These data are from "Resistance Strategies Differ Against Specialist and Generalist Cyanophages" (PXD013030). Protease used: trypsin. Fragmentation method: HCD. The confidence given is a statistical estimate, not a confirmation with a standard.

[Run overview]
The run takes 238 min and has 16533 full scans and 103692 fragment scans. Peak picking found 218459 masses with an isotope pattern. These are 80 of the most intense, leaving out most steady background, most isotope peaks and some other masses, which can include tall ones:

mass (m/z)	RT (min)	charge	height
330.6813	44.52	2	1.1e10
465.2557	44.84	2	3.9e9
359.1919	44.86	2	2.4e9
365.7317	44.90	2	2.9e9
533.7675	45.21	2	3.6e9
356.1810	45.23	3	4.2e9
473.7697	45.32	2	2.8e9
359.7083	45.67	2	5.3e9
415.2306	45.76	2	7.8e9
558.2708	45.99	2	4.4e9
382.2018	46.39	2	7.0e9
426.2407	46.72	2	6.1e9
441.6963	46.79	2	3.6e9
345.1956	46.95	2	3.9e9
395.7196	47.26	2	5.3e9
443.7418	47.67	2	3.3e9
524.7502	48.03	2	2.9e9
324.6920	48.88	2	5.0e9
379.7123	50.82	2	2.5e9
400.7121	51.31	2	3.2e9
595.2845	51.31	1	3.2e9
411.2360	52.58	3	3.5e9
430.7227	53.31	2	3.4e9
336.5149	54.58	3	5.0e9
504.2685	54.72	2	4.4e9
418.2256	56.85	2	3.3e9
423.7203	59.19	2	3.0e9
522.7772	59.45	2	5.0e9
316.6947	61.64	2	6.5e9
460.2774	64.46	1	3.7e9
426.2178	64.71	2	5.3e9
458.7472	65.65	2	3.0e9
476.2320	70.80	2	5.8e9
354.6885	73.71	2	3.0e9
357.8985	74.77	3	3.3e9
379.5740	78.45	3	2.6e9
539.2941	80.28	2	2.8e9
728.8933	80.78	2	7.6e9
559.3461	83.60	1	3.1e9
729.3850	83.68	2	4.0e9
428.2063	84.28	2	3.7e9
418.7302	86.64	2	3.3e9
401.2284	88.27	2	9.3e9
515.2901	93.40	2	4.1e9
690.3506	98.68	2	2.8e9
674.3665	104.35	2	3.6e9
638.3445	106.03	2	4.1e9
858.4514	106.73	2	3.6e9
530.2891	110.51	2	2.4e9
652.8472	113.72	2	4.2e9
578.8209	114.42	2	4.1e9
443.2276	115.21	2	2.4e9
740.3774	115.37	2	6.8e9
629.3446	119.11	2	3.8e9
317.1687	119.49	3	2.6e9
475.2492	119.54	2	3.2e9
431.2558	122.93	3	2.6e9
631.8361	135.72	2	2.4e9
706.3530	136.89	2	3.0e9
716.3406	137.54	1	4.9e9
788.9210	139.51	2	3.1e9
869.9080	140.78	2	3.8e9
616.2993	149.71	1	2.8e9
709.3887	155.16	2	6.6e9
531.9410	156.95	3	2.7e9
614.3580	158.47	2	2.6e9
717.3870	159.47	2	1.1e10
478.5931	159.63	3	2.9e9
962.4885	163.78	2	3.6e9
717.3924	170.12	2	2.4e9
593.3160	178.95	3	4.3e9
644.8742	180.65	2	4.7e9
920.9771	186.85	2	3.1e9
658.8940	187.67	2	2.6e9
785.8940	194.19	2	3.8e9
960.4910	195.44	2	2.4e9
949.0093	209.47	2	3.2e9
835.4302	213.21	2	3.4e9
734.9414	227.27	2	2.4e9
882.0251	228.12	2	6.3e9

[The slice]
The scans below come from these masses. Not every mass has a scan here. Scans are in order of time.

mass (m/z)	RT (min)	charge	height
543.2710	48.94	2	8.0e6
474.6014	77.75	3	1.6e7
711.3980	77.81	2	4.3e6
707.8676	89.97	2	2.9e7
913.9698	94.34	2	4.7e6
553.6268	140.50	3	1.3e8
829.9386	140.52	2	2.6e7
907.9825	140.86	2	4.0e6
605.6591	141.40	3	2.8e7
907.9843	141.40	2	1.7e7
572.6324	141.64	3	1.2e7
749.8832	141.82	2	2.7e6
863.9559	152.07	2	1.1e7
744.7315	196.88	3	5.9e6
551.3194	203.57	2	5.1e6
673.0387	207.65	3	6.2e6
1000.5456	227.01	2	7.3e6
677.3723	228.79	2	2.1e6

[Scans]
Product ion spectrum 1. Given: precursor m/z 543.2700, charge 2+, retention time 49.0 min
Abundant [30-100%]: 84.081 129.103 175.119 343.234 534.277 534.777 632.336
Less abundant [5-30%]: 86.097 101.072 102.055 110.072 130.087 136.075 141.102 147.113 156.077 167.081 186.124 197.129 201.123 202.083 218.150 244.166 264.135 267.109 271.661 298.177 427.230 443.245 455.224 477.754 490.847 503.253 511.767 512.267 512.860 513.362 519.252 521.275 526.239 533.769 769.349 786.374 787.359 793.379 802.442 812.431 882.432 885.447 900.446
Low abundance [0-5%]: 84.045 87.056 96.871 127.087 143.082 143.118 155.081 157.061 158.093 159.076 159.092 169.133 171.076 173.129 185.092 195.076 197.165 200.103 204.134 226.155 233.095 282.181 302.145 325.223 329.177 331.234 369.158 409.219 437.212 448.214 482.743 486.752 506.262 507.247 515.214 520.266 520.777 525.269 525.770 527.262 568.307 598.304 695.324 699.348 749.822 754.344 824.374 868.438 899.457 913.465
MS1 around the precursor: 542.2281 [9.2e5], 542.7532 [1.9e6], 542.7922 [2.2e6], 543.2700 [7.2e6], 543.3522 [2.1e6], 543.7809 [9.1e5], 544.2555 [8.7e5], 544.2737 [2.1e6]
Candidates, best first: {"QAWTAHQSR isolated at M+1": 0.50}
Peak labels: {"84.045": "Imm-Q-NH3", "101.072": "a1", "110.072": "Imm-H", "158.093": "y1-NH3", "159.092": "Imm-W", "175.119": "y1", "200.103": "b2", "264.135": "y4^2", "369.158": "b3-NH3", "527.262": "y4", "533.769": "precursor-H2O^2", "598.304": "y5", "695.324": "b6", "699.348": "y6", "885.447": "y7"}

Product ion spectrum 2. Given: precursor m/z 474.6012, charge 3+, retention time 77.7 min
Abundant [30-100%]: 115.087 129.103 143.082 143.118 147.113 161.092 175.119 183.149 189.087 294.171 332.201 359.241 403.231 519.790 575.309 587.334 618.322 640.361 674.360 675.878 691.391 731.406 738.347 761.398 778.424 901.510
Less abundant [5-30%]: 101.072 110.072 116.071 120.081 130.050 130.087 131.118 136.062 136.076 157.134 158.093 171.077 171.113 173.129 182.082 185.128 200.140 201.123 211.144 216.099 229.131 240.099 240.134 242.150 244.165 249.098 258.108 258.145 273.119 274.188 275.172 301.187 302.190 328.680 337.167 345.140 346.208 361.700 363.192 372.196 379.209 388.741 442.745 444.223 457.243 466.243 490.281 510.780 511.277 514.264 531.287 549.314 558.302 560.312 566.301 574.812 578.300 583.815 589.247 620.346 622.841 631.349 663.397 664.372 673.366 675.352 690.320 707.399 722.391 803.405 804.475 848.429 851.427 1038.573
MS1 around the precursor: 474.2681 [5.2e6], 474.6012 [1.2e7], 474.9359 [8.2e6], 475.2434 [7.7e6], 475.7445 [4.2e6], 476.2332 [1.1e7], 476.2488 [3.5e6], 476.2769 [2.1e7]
Candidates, best first: {"AALQHGLLSQGAQK": 0.99}
Peak labels: {"101.072": "Imm-Q", "110.072": "Imm-H", "115.087": "a2", "129.103": "y1-H2O", "130.087": "y1-NH3", "143.082": "b2", "143.118": "int GL-CO", "147.113": "y1", "157.134": "int AL-CO", "171.113": "int GL", "173.129": "int LS-CO", "185.128": "int AL", "201.123": "int LS", "216.099": "int SQ", "242.150": "int LQ", "258.145": "y2-NH3", "273.119": "int SQG", "275.172": "y2", "346.208": "y3", "379.209": "int LQH", "403.231": "y4", "442.745": "y9-NH3^2", "510.780": "y10-H2O^2", "511.277": "y10-NH3^2", "514.264": "y5-NH3", "519.790": "y10^2", "531.287": "y5", "574.812": "y11-H2O^2", "575.309": "y11-NH3^2", "578.300": "b6", "583.815": "y11^2", "618.322": "y6", "631.349": "y12-H2O^2", "640.361": "y12^2", "663.397": "a7", "674.360": "b7-NH3", "675.878": "y13^2", "691.391": "b7", "731.406": "y7", "804.475": "b8", "901.510": "y9", "1038.573": "y10"}
Likely interfering peptide: TSSSPLAMR, charge 2, m/z 475.24; its peaks: y1 175.119, b2 189.087, y4 490.281, y5 587.334, y7 761.398, y8 848.429

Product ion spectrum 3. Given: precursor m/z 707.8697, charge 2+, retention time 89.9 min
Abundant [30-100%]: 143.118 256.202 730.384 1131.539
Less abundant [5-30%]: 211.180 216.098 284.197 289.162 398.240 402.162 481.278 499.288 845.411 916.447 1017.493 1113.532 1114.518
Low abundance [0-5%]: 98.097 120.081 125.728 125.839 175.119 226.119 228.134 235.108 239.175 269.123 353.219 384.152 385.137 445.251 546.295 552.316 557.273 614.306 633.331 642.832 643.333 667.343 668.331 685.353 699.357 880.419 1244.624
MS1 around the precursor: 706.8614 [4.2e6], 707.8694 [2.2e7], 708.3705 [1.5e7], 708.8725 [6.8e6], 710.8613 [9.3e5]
Candidates, best first: {"(cam)-LINTADPSTGVGGR": 0.55}
Peak labels: {"143.118": "a1", "175.119": "y1", "216.098": "int NT", "228.134": "int IN", "256.202": "a2", "284.197": "b2", "289.162": "y3", "398.240": "b3", "402.162": "int NTAD", "445.251": "y5", "481.278": "b4-H2O", "499.288": "b4", "546.295": "y6", "552.316": "b5-H2O", "557.273": "y12-H2O^2", "614.306": "y13-NH3^2", "633.331": "y7", "667.343": "b6-H2O", "668.331": "b6-NH3", "685.353": "b6", "699.357": "precursor-NH3^2", "730.384": "y8", "845.411": "y9", "916.447": "y10", "1017.493": "y11", "1113.532": "y12-H2O", "1114.518": "y12-NH3", "1131.539": "y12", "1244.624": "y13"}

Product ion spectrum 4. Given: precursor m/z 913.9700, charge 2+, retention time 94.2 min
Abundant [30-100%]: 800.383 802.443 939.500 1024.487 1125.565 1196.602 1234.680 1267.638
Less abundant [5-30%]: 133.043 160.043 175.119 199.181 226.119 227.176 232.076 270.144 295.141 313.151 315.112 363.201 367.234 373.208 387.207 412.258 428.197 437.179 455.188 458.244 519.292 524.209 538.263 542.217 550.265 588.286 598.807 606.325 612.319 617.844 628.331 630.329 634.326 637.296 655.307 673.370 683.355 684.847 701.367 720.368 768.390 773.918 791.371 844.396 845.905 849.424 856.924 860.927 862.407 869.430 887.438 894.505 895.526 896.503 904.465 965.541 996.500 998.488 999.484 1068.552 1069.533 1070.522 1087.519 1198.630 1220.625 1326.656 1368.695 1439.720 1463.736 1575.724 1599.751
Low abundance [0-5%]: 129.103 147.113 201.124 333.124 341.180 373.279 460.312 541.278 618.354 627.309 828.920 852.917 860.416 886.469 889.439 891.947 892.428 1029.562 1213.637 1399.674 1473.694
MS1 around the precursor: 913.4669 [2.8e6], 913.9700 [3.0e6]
Candidates, best first: {"LLC(cam)ATAAGEHPVSGVSTR isolated at M+1": 0.99}
Peak labels: {"133.043": "Imm-C(cam)", "175.119": "y1", "199.181": "a2", "227.176": "b2", "232.076": "int C(cam)A", "315.112": "int C(cam)AT-H2O", "333.124": "int C(cam)AT", "341.180": "int PVSG", "363.201": "y3", "387.207": "b3", "458.244": "b4", "519.292": "y5", "541.278": "b5-H2O", "598.807": "y12^2", "606.325": "y6", "612.319": "b6-H2O", "630.329": "b6", "634.326": "y13^2", "673.370": "a7", "683.355": "b7-H2O", "684.847": "y14^2", "701.367": "b7", "720.368": "y15^2", "791.371": "y16-H2O^2", "800.383": "y16^2", "802.443": "y8", "856.924": "y17^2", "869.430": "b9-H2O", "887.438": "b9", "904.465": "precursor-H2O^2", "939.500": "y9", "996.500": "a10", "1024.487": "b10", "1068.552": "y10", "1125.565": "y11", "1196.602": "y12", "1220.625": "b12", "1267.638": "y13", "1368.695": "y14", "1439.720": "y15", "1463.736": "b15", "1599.751": "y16"}

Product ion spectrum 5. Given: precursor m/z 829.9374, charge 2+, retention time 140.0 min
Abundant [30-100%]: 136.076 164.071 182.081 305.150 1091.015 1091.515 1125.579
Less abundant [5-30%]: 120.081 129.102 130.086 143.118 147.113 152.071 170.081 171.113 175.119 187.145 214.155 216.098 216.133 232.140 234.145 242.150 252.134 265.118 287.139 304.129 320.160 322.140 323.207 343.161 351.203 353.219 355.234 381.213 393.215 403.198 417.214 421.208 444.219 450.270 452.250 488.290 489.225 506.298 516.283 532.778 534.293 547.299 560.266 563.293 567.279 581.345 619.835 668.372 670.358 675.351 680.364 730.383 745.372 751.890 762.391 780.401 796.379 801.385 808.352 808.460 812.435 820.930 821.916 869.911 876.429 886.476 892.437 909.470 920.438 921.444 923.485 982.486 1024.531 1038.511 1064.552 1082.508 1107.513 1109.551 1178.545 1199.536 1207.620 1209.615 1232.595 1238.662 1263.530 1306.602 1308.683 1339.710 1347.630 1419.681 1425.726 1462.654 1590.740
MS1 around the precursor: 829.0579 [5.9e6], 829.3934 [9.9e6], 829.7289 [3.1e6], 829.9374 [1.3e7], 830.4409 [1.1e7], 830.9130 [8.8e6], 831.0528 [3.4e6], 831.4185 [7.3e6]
Candidates, best first: {"VGYTITTDKLDAFSK": 0.99}
Peak labels: {"120.081": "Imm-F", "129.102": "a2", "130.086": "y1-NH3", "136.076": "Imm-Y", "147.113": "y1", "216.133": "y2-H2O", "234.145": "y2", "304.129": "int GYT-H2O", "320.160": "b3", "322.140": "int GYT", "381.213": "y3", "393.215": "a4", "403.198": "b4-H2O", "421.208": "b4", "452.250": "y4", "506.298": "a5", "516.283": "b5-H2O", "534.293": "b5", "563.293": "y10^2", "567.279": "y5", "619.835": "y11^2", "670.358": "y12^2", "680.364": "y6", "751.890": "y13^2", "780.401": "y14^2", "808.460": "y7", "820.930": "precursor-H2O^2", "923.485": "y8", "1024.531": "y9", "1125.579": "y10", "1207.620": "b11", "1238.662": "y11", "1339.710": "y12", "1425.726": "b13"}
Likely interfering peptide: QLLQAGELSYNPDGR, charge 2, m/z 830.91; its peaks: y1 175.119, y2 232.140, b2 242.150, b3 355.234, y4 444.219, y8 921.444, y10 1107.513, y11 1178.545, y12 1306.602, y13 1419.681

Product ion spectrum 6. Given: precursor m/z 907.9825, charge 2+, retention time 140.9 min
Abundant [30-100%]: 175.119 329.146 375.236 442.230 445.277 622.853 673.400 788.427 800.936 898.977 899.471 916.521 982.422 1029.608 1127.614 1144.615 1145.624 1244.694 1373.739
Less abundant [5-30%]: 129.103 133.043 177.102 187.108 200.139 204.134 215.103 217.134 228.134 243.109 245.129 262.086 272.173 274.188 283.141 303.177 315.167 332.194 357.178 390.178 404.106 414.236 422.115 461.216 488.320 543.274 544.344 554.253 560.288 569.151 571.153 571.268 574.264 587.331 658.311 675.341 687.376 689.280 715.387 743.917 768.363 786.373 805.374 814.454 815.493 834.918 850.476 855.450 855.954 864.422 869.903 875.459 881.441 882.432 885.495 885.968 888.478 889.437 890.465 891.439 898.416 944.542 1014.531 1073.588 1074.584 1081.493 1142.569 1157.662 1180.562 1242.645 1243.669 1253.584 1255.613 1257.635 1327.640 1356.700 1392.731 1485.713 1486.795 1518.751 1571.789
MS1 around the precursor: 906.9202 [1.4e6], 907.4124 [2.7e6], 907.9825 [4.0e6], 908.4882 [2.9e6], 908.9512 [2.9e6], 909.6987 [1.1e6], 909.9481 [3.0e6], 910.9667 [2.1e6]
Candidates, best first: {"DVNLESQLKDGQITVR": 0.99}
Peak labels: {"175.119": "y1", "187.108": "a2", "200.139": "int NL-CO", "215.103": "b2", "228.134": "int NL", "274.188": "y2", "329.146": "b3", "357.178": "int NLE", "375.236": "y3", "414.236": "a4", "442.230": "b4", "488.320": "y4", "543.274": "a5", "571.268": "b5", "622.853": "y11^2", "658.311": "b6", "673.400": "y6", "687.376": "y12^2", "743.917": "y13^2", "788.427": "y7", "800.936": "y14^2", "850.476": "y15^2", "881.441": "b8-H2O", "898.977": "precursor-H2O^2", "899.471": "precursor-NH3^2", "916.521": "y8", "1029.608": "y9", "1142.569": "b10", "1157.662": "y10", "1244.694": "y11", "1327.640": "b12", "1373.739": "y12"}
Likely interfering peptide: FPSQNDLEAVQGNIQR, charge 2, m/z 908.45; its peaks: b2 245.129, y2 303.177, b5 574.264, y5 587.331, y6 715.387, y7 814.454, y8 885.495, y9 1014.531, y10 1127.614, y11 1242.645, y14 1571.789

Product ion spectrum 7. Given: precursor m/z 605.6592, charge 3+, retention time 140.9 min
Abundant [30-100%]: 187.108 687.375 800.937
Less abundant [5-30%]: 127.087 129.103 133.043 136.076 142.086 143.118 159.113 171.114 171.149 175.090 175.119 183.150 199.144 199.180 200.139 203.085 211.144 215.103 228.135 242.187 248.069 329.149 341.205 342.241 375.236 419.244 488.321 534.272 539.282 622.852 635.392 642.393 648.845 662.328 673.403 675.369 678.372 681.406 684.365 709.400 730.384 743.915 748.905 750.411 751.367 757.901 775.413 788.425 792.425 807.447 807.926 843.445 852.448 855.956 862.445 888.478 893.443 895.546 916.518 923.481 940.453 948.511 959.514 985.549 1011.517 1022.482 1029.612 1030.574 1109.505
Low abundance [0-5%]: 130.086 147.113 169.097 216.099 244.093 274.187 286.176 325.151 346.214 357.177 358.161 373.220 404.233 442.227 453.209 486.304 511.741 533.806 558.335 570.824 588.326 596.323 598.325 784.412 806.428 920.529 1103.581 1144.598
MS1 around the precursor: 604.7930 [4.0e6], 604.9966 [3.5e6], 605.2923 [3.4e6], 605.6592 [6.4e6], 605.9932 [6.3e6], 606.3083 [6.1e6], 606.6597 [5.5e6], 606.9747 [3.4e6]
Same neutral mass as scan 6, in a different charge state and at about the same time. Shared peaks include scan 6's y6, y7, y8, y9, y11^2, y12^2, y13^2 and y14^2.
Candidates, best first: {"DVNLESQLKDGQITVR": 0.99}
Peak labels: {"175.119": "y1", "187.108": "a2", "200.139": "int NL-CO", "215.103": "b2", "216.099": "int SQ", "228.135": "int NL", "242.187": "int LK", "274.187": "y2", "329.149": "b3", "357.177": "int NLE", "375.236": "y3", "442.227": "b4", "488.321": "y4", "570.824": "y10-NH3^2", "622.852": "y11^2", "673.403": "y6", "678.372": "y12-H2O^2", "687.375": "y12^2", "743.915": "y13^2", "788.425": "y7", "792.425": "y14-NH3^2", "800.937": "y14^2", "916.518": "y8", "1029.612": "y9"}
Likely interfering peptide: MAIDEINAAGGVEVDGKK, charge 3, m/z 606.31; its peaks: y1 147.113, b2 203.085, y6 675.369, y9 888.478, y10 959.514, y12 1144.598

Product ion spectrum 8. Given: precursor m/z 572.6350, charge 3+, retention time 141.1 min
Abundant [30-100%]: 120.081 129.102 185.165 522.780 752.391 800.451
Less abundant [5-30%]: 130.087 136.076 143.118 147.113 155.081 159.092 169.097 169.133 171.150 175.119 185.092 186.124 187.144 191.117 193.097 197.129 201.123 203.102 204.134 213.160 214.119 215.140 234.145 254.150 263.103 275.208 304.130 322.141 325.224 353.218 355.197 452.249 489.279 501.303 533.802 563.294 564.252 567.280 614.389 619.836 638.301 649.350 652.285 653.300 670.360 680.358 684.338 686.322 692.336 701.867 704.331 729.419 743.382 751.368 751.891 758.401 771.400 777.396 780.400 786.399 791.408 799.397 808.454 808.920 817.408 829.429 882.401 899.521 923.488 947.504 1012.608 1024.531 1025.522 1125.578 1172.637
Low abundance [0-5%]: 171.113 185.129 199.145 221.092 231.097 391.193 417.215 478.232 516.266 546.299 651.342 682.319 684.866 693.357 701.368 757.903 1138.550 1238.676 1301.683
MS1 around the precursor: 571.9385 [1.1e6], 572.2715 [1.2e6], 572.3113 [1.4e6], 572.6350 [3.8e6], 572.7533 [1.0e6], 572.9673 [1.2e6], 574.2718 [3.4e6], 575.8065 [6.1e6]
Compared with scan 5, this peptide measures about 57.02 Da heavier. Shared peaks include that scan's y9, y10, y10^2, y11, y11^2, y12^2, y13^2 and y14^2. Shifted by that mass: that scan's b4 to 478.232.
Candidates, best first: {"(cam)-VGYTITTDKLDAFSK": 0.65}
Peak labels: {"120.081": "Imm-F", "129.102": "a1", "130.087": "y1-NH3", "136.076": "Imm-Y", "147.113": "y1", "186.124": "a2", "214.119": "b2", "234.145": "y2", "304.130": "int GYT-H2O", "322.141": "int GYT", "452.249": "y4", "478.232": "b4", "563.294": "y10^2", "567.280": "y5", "619.836": "y11^2", "670.360": "y12^2", "680.358": "y6", "743.382": "y13-NH3^2", "751.891": "y13^2", "771.400": "y14-H2O^2", "780.400": "y14^2", "808.454": "y7", "923.488": "y8", "1024.531": "y9", "1125.578": "y10", "1238.676": "y11"}

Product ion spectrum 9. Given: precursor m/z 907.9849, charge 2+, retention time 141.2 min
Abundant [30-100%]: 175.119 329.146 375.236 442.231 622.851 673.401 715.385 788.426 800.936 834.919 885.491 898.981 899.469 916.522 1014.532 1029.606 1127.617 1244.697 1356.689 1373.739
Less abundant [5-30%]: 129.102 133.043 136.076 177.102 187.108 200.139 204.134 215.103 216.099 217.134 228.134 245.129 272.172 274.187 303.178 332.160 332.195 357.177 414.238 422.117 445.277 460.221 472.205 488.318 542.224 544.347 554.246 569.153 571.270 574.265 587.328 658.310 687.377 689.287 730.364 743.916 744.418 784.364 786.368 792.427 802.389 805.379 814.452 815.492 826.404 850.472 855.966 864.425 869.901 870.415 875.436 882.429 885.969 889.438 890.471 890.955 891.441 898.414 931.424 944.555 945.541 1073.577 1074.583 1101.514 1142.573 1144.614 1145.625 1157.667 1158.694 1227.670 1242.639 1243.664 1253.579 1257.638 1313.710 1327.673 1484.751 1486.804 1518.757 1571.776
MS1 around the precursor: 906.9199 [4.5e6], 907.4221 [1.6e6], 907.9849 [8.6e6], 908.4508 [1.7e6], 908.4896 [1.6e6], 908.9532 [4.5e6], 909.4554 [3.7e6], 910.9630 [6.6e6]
Same neutral mass as scan 7, at another charge and at about the same time. Recurring here: scan 7's y6, y7, y8, y9, y11^2, y12^2, y13^2 and y14^2.
Candidates, best first: {"DVNLESQLKDGQITVR": 0.99}
Peak labels: {"175.119": "y1", "187.108": "a2", "200.139": "int NL-CO", "215.103": "b2", "216.099": "int SQ", "228.134": "int NL", "274.187": "y2", "329.146": "b3", "357.177": "int NLE", "375.236": "y3", "414.238": "a4", "442.231": "b4", "488.318": "y4", "554.246": "b5-NH3", "571.270": "b5", "622.851": "y11^2", "658.310": "b6", "673.401": "y6", "687.377": "y12^2", "743.916": "y13^2", "744.418": "y13^2 M+1", "786.368": "b7", "788.426": "y7", "792.427": "y14-NH3^2", "800.936": "y14^2", "850.472": "y15^2", "882.429": "b8-NH3", "898.981": "precursor-H2O^2", "899.469": "precursor-NH3^2", "916.522": "y8", "1029.606": "y9", "1142.573": "b10", "1157.667": "y10", "1227.670": "y11-NH3", "1244.697": "y11", "1373.739": "y12"}
Likely interfering peptide: FPSQNDLEAVQGNIQR, charge 2, m/z 908.45; its peaks: b2 245.129, y2 303.178, b3 332.160, b4 460.221, b5 574.265, y5 587.328, b6 689.287, y6 715.385, y7 814.452, y8 885.491, y9 1014.532, y10 1127.617, y11 1242.639, y12 1356.689, y13 1484.751, y14 1571.776

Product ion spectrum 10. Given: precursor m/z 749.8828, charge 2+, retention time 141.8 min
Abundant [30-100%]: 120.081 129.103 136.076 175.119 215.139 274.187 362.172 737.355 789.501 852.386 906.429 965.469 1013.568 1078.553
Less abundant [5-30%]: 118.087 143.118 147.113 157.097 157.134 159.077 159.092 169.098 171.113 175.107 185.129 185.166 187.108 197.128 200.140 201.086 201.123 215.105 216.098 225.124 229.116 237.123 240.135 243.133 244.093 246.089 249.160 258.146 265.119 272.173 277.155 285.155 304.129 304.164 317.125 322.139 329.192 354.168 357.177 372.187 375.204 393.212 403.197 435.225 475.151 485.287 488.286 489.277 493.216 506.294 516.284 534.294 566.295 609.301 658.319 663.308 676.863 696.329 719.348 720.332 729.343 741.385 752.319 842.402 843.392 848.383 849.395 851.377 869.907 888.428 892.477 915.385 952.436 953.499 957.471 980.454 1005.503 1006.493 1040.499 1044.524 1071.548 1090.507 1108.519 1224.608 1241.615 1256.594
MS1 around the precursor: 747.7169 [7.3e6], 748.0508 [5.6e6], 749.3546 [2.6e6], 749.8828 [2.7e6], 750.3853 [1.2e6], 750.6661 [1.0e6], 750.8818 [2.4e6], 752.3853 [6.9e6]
Candidates, best first: {"VGTYLIDQGYDVR": 0.99}
Peak labels: {"129.103": "a2", "136.076": "Imm-Y", "157.097": "b2", "175.119": "y1", "240.135": "b3-H2O", "258.146": "b3", "274.187": "y2", "304.129": "int GTY-H2O", "322.139": "int GTY", "357.177": "int IDQ", "372.187": "y3-NH3", "403.197": "b4-H2O", "435.225": "int GTYL", "506.294": "a5", "516.284": "b5-H2O", "534.294": "b5", "609.301": "y5", "719.348": "y6-H2O", "720.332": "y6-NH3", "737.355": "y6", "852.386": "y7", "965.469": "y8", "1078.553": "y9", "1241.615": "y10"}

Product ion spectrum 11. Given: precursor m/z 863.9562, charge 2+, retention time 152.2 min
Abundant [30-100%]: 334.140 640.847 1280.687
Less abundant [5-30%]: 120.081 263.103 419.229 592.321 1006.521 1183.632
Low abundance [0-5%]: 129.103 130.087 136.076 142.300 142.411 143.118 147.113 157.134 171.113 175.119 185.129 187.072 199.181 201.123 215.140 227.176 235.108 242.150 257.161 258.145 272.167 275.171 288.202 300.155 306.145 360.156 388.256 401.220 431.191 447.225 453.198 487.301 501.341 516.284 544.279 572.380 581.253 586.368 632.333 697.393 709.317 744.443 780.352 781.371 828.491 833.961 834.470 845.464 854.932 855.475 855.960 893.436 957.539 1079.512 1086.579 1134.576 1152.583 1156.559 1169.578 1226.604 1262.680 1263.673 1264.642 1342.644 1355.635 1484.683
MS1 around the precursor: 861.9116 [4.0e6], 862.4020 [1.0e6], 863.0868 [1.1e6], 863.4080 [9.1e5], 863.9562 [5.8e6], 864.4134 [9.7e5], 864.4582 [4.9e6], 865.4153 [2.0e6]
Candidates, best first: {"FDALPPEEQQALLQK": 0.99}
Peak labels: {"120.081": "Imm-F", "129.103": "y1-H2O", "130.087": "y1-NH3", "147.113": "y1", "157.134": "int AL-CO", "185.129": "int AL", "187.072": "int DA", "199.181": "int LL-CO", "227.176": "int LL", "235.108": "a2", "242.150": "int LQ", "257.161": "y2-H2O", "258.145": "y2-NH3", "263.103": "b2", "275.171": "y2", "300.155": "int DAL", "306.145": "a3", "334.140": "b3", "388.256": "y3", "419.229": "a4", "447.225": "b4", "453.198": "int PPEE", "501.341": "y4", "516.284": "a5", "544.279": "b5", "572.380": "y5", "581.253": "int PPEEQ", "592.321": "y10^2", "632.333": "y11-NH3^2", "640.847": "y11^2", "697.393": "y12^2", "709.317": "int PPEEQQ", "828.491": "y7", "957.539": "y8", "1086.579": "y9", "1183.632": "y10", "1262.680": "y11-H2O", "1263.673": "y11-H2O M+1", "1280.687": "y11"}

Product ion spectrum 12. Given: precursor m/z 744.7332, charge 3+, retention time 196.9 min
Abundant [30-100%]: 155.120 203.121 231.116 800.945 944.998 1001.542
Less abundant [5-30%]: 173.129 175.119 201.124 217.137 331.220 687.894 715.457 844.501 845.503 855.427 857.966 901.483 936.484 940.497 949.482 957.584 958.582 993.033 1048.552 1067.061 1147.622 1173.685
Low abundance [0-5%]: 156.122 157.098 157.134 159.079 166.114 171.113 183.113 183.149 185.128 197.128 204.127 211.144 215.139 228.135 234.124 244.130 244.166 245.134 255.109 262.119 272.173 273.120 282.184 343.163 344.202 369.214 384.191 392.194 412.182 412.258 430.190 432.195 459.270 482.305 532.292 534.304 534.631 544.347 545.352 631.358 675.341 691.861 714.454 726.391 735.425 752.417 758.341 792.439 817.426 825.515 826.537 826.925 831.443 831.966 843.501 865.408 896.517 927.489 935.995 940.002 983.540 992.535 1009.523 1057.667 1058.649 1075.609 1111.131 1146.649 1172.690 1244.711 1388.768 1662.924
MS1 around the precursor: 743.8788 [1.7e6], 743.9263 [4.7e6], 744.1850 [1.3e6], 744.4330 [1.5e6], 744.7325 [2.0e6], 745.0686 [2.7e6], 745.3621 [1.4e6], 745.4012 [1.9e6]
Candidates, best first: {"VMLSSNPELLQLYQAVDRR": 0.99}
Peak labels: {"166.114": "y2^2", "171.113": "int AV", "173.129": "int LS-CO", "175.119": "y1", "183.113": "int LS-H2O", "201.124": "int LS", "203.121": "a2", "217.137": "int ML-CO", "231.116": "b2", "245.134": "int ML", "331.220": "y2", "344.202": "b3", "631.358": "y10^2", "687.894": "y11^2", "752.417": "y12^2", "792.439": "y13-NH3^2", "800.945": "y13^2", "857.966": "y14^2", "901.483": "y15^2", "935.995": "y16-H2O^2", "936.484": "y16-NH3^2", "944.998": "y16^2", "992.535": "y17-H2O^2", "993.033": "y17-NH3^2", "1001.542": "y17^2", "1067.061": "y18^2"}

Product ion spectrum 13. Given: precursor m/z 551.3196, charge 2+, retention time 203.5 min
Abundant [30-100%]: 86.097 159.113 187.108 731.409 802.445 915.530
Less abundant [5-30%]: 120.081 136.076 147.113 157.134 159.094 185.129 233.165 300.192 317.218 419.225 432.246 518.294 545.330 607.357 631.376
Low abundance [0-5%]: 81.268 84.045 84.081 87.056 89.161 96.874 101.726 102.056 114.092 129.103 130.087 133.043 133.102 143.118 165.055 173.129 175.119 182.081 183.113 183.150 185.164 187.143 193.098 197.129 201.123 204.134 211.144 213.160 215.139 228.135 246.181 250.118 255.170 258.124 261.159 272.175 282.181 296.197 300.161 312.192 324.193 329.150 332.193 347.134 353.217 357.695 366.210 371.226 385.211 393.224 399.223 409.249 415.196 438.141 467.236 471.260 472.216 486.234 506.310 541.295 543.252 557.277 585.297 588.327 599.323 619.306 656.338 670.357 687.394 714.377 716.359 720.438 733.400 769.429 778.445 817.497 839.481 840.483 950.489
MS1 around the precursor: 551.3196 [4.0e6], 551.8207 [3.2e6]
Candidates, best first: {"SVLAWLDAVK": 0.99}
Peak labels: {"84.081": "Imm-K-NH3", "86.097": "Imm-L/I", "129.103": "y1-H2O", "130.087": "y1-NH3", "147.113": "y1", "157.134": "int LA-CO", "159.094": "Imm-W", "159.113": "a2", "185.129": "int LA", "185.164": "int VL-CO", "187.108": "b2", "213.160": "int VL", "246.181": "y2", "258.124": "int AW", "282.181": "b3-H2O", "300.192": "b3", "317.218": "y3", "353.217": "b4-H2O", "357.695": "y6-NH3^2", "366.210": "y6^2", "371.226": "b4", "399.223": "int LDAV", "415.196": "int WLD", "432.246": "y4", "486.234": "int AWLD", "545.330": "y5", "714.377": "y6-NH3", "731.409": "y6", "802.445": "y7", "915.530": "y8"}

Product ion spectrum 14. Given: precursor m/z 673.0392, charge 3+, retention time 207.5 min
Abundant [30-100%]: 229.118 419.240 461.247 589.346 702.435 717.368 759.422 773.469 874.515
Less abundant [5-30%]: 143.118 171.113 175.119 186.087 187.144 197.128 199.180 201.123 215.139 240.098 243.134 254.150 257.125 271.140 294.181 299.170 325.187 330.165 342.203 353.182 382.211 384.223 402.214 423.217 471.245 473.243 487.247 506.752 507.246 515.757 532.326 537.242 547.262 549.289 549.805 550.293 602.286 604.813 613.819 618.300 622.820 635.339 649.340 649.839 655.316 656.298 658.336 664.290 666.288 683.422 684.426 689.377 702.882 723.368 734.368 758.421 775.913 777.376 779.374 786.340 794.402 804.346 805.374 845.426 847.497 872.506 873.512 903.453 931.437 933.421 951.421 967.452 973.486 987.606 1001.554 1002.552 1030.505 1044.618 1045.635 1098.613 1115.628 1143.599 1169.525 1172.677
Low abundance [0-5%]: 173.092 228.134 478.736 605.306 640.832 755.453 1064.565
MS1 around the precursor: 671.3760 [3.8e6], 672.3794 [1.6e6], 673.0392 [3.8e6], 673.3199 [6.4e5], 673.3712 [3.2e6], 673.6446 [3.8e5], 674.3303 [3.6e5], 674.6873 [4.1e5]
Candidates, best first: {"QRFDAVQQGLTALGIPFR": 0.99}
Peak labels: {"143.118": "int AV-CO", "171.113": "int AV", "173.092": "int TA", "175.119": "y1", "186.087": "int QG", "187.144": "int LT-CO", "197.128": "int LT-H2O", "215.139": "int LT", "228.134": "int VQ", "257.125": "int QQ", "299.170": "int AVQ", "402.214": "y3-NH3", "419.240": "y3", "423.217": "b7^2", "478.736": "b8-NH3^2", "487.247": "b8^2", "506.752": "b9-H2O^2", "507.246": "b9-NH3^2", "515.757": "b9^2", "532.326": "y4", "547.262": "b4", "589.346": "y5", "613.819": "b11-H2O^2", "618.300": "b5", "622.820": "b11^2", "649.340": "b12-H2O^2", "649.839": "b12-H2O^2 M+1", "658.336": "b12^2", "689.377": "a6", "702.435": "y6", "717.368": "b6", "773.469": "y7", "845.426": "b7", "874.515": "y8", "973.486": "b8", "987.606": "y9", "1030.505": "b9", "1044.618": "y10", "1143.599": "b10", "1172.677": "y11"}

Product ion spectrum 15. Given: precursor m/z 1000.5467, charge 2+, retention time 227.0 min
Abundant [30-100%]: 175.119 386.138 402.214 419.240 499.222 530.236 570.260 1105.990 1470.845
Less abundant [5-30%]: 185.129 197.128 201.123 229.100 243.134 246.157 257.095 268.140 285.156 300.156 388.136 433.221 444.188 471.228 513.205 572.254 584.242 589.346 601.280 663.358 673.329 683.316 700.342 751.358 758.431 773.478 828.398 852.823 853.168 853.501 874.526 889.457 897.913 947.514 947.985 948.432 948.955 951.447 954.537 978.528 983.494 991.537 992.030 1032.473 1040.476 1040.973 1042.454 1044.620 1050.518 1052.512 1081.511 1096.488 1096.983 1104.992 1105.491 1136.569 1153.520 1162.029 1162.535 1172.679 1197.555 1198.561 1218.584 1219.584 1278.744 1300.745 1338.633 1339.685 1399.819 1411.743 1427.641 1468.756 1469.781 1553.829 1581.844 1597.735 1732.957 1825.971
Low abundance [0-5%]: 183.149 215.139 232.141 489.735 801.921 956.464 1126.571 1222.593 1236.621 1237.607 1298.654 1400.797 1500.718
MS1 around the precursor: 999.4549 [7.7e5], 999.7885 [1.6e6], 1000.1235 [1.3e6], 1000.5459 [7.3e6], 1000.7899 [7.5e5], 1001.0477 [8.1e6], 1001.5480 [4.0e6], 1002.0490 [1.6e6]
Compared with scan 14, this peptide measures about 17.02 Da lighter. Recurring here: that scan's y1, y3, y5, y7, y8, y10 and y11. Moved by the same mass: that scan's b4 to 530.236, b5 to 601.280, b6 to 700.342, b7 to 828.398, b8 to 956.464.
Candidates, best first: {"(pyro)-QRFDAVQQGLTALGIPFR": 0.90}
Peak labels: {"175.119": "y1", "185.129": "int AL", "197.128": "int LT-H2O", "215.139": "int LT", "268.140": "b2", "402.214": "y3-NH3", "419.240": "y3", "513.205": "b4-NH3", "530.236": "b4", "584.242": "b5-NH3", "589.346": "y5", "601.280": "b5", "683.316": "b6-NH3", "700.342": "b6", "773.478": "y7", "828.398": "b7", "874.526": "y8", "956.464": "b8", "991.537": "precursor-H2O^2", "992.030": "precursor-NH3^2", "1044.620": "y10", "1126.571": "b10", "1172.679": "y11", "1298.654": "b12", "1300.745": "y12", "1399.819": "y13", "1411.743": "b13", "1468.756": "b14", "1470.845": "y14", "1581.844": "b15", "1732.957": "y16", "1825.971": "b17"}

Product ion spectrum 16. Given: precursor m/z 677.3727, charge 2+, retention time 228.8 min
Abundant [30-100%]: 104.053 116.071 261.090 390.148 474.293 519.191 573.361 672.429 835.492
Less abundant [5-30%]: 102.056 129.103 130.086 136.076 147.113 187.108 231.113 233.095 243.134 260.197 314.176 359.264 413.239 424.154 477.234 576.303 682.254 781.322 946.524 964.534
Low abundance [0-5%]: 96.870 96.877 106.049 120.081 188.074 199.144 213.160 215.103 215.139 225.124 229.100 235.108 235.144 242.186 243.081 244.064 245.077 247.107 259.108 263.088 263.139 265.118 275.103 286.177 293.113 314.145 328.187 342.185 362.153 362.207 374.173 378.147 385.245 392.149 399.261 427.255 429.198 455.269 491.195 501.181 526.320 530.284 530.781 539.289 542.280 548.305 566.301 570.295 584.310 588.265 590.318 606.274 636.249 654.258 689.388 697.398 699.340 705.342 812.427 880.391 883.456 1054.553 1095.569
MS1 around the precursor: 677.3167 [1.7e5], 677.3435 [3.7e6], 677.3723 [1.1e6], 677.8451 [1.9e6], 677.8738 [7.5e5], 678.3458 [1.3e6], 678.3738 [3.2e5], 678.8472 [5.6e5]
Candidates, best first: {"ELLPMLLDELAP": 0.98}
Peak labels: {"102.056": "a1", "104.053": "Imm-M", "116.071": "y1", "187.108": "y2", "215.139": "a2", "225.124": "b2-H2O", "243.134": "b2", "566.301": "b5-H2O", "584.310": "b5", "697.398": "b6", "883.456": "y8-H2O", "1054.553": "b9"}

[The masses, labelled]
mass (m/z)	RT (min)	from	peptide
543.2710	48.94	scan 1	QAWTAHQSR isolated at M+1 (uncertain)
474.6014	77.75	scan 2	AALQHGLLSQGAQK
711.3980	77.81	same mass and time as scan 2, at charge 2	AALQHGLLSQGAQK
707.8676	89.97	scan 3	(cam)-LINTADPSTGVGGR (uncertain)
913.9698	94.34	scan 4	LLC(cam)ATAAGEHPVSGVSTR isolated at M+1
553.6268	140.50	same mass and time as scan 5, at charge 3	VGYTITTDKLDAFSK
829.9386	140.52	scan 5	VGYTITTDKLDAFSK
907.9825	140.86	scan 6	DVNLESQLKDGQITVR
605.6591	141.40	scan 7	DVNLESQLKDGQITVR
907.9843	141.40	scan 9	DVNLESQLKDGQITVR
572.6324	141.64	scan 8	(cam)-VGYTITTDKLDAFSK (uncertain)
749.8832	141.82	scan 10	VGTYLIDQGYDVR
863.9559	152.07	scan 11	FDALPPEEQQALLQK
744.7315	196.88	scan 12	VMLSSNPELLQLYQAVDRR
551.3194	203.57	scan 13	SVLAWLDAVK
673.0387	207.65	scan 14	QRFDAVQQGLTALGIPFR
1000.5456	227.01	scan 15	(pyro)-QRFDAVQQGLTALGIPFR
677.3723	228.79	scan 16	ELLPMLLDELAP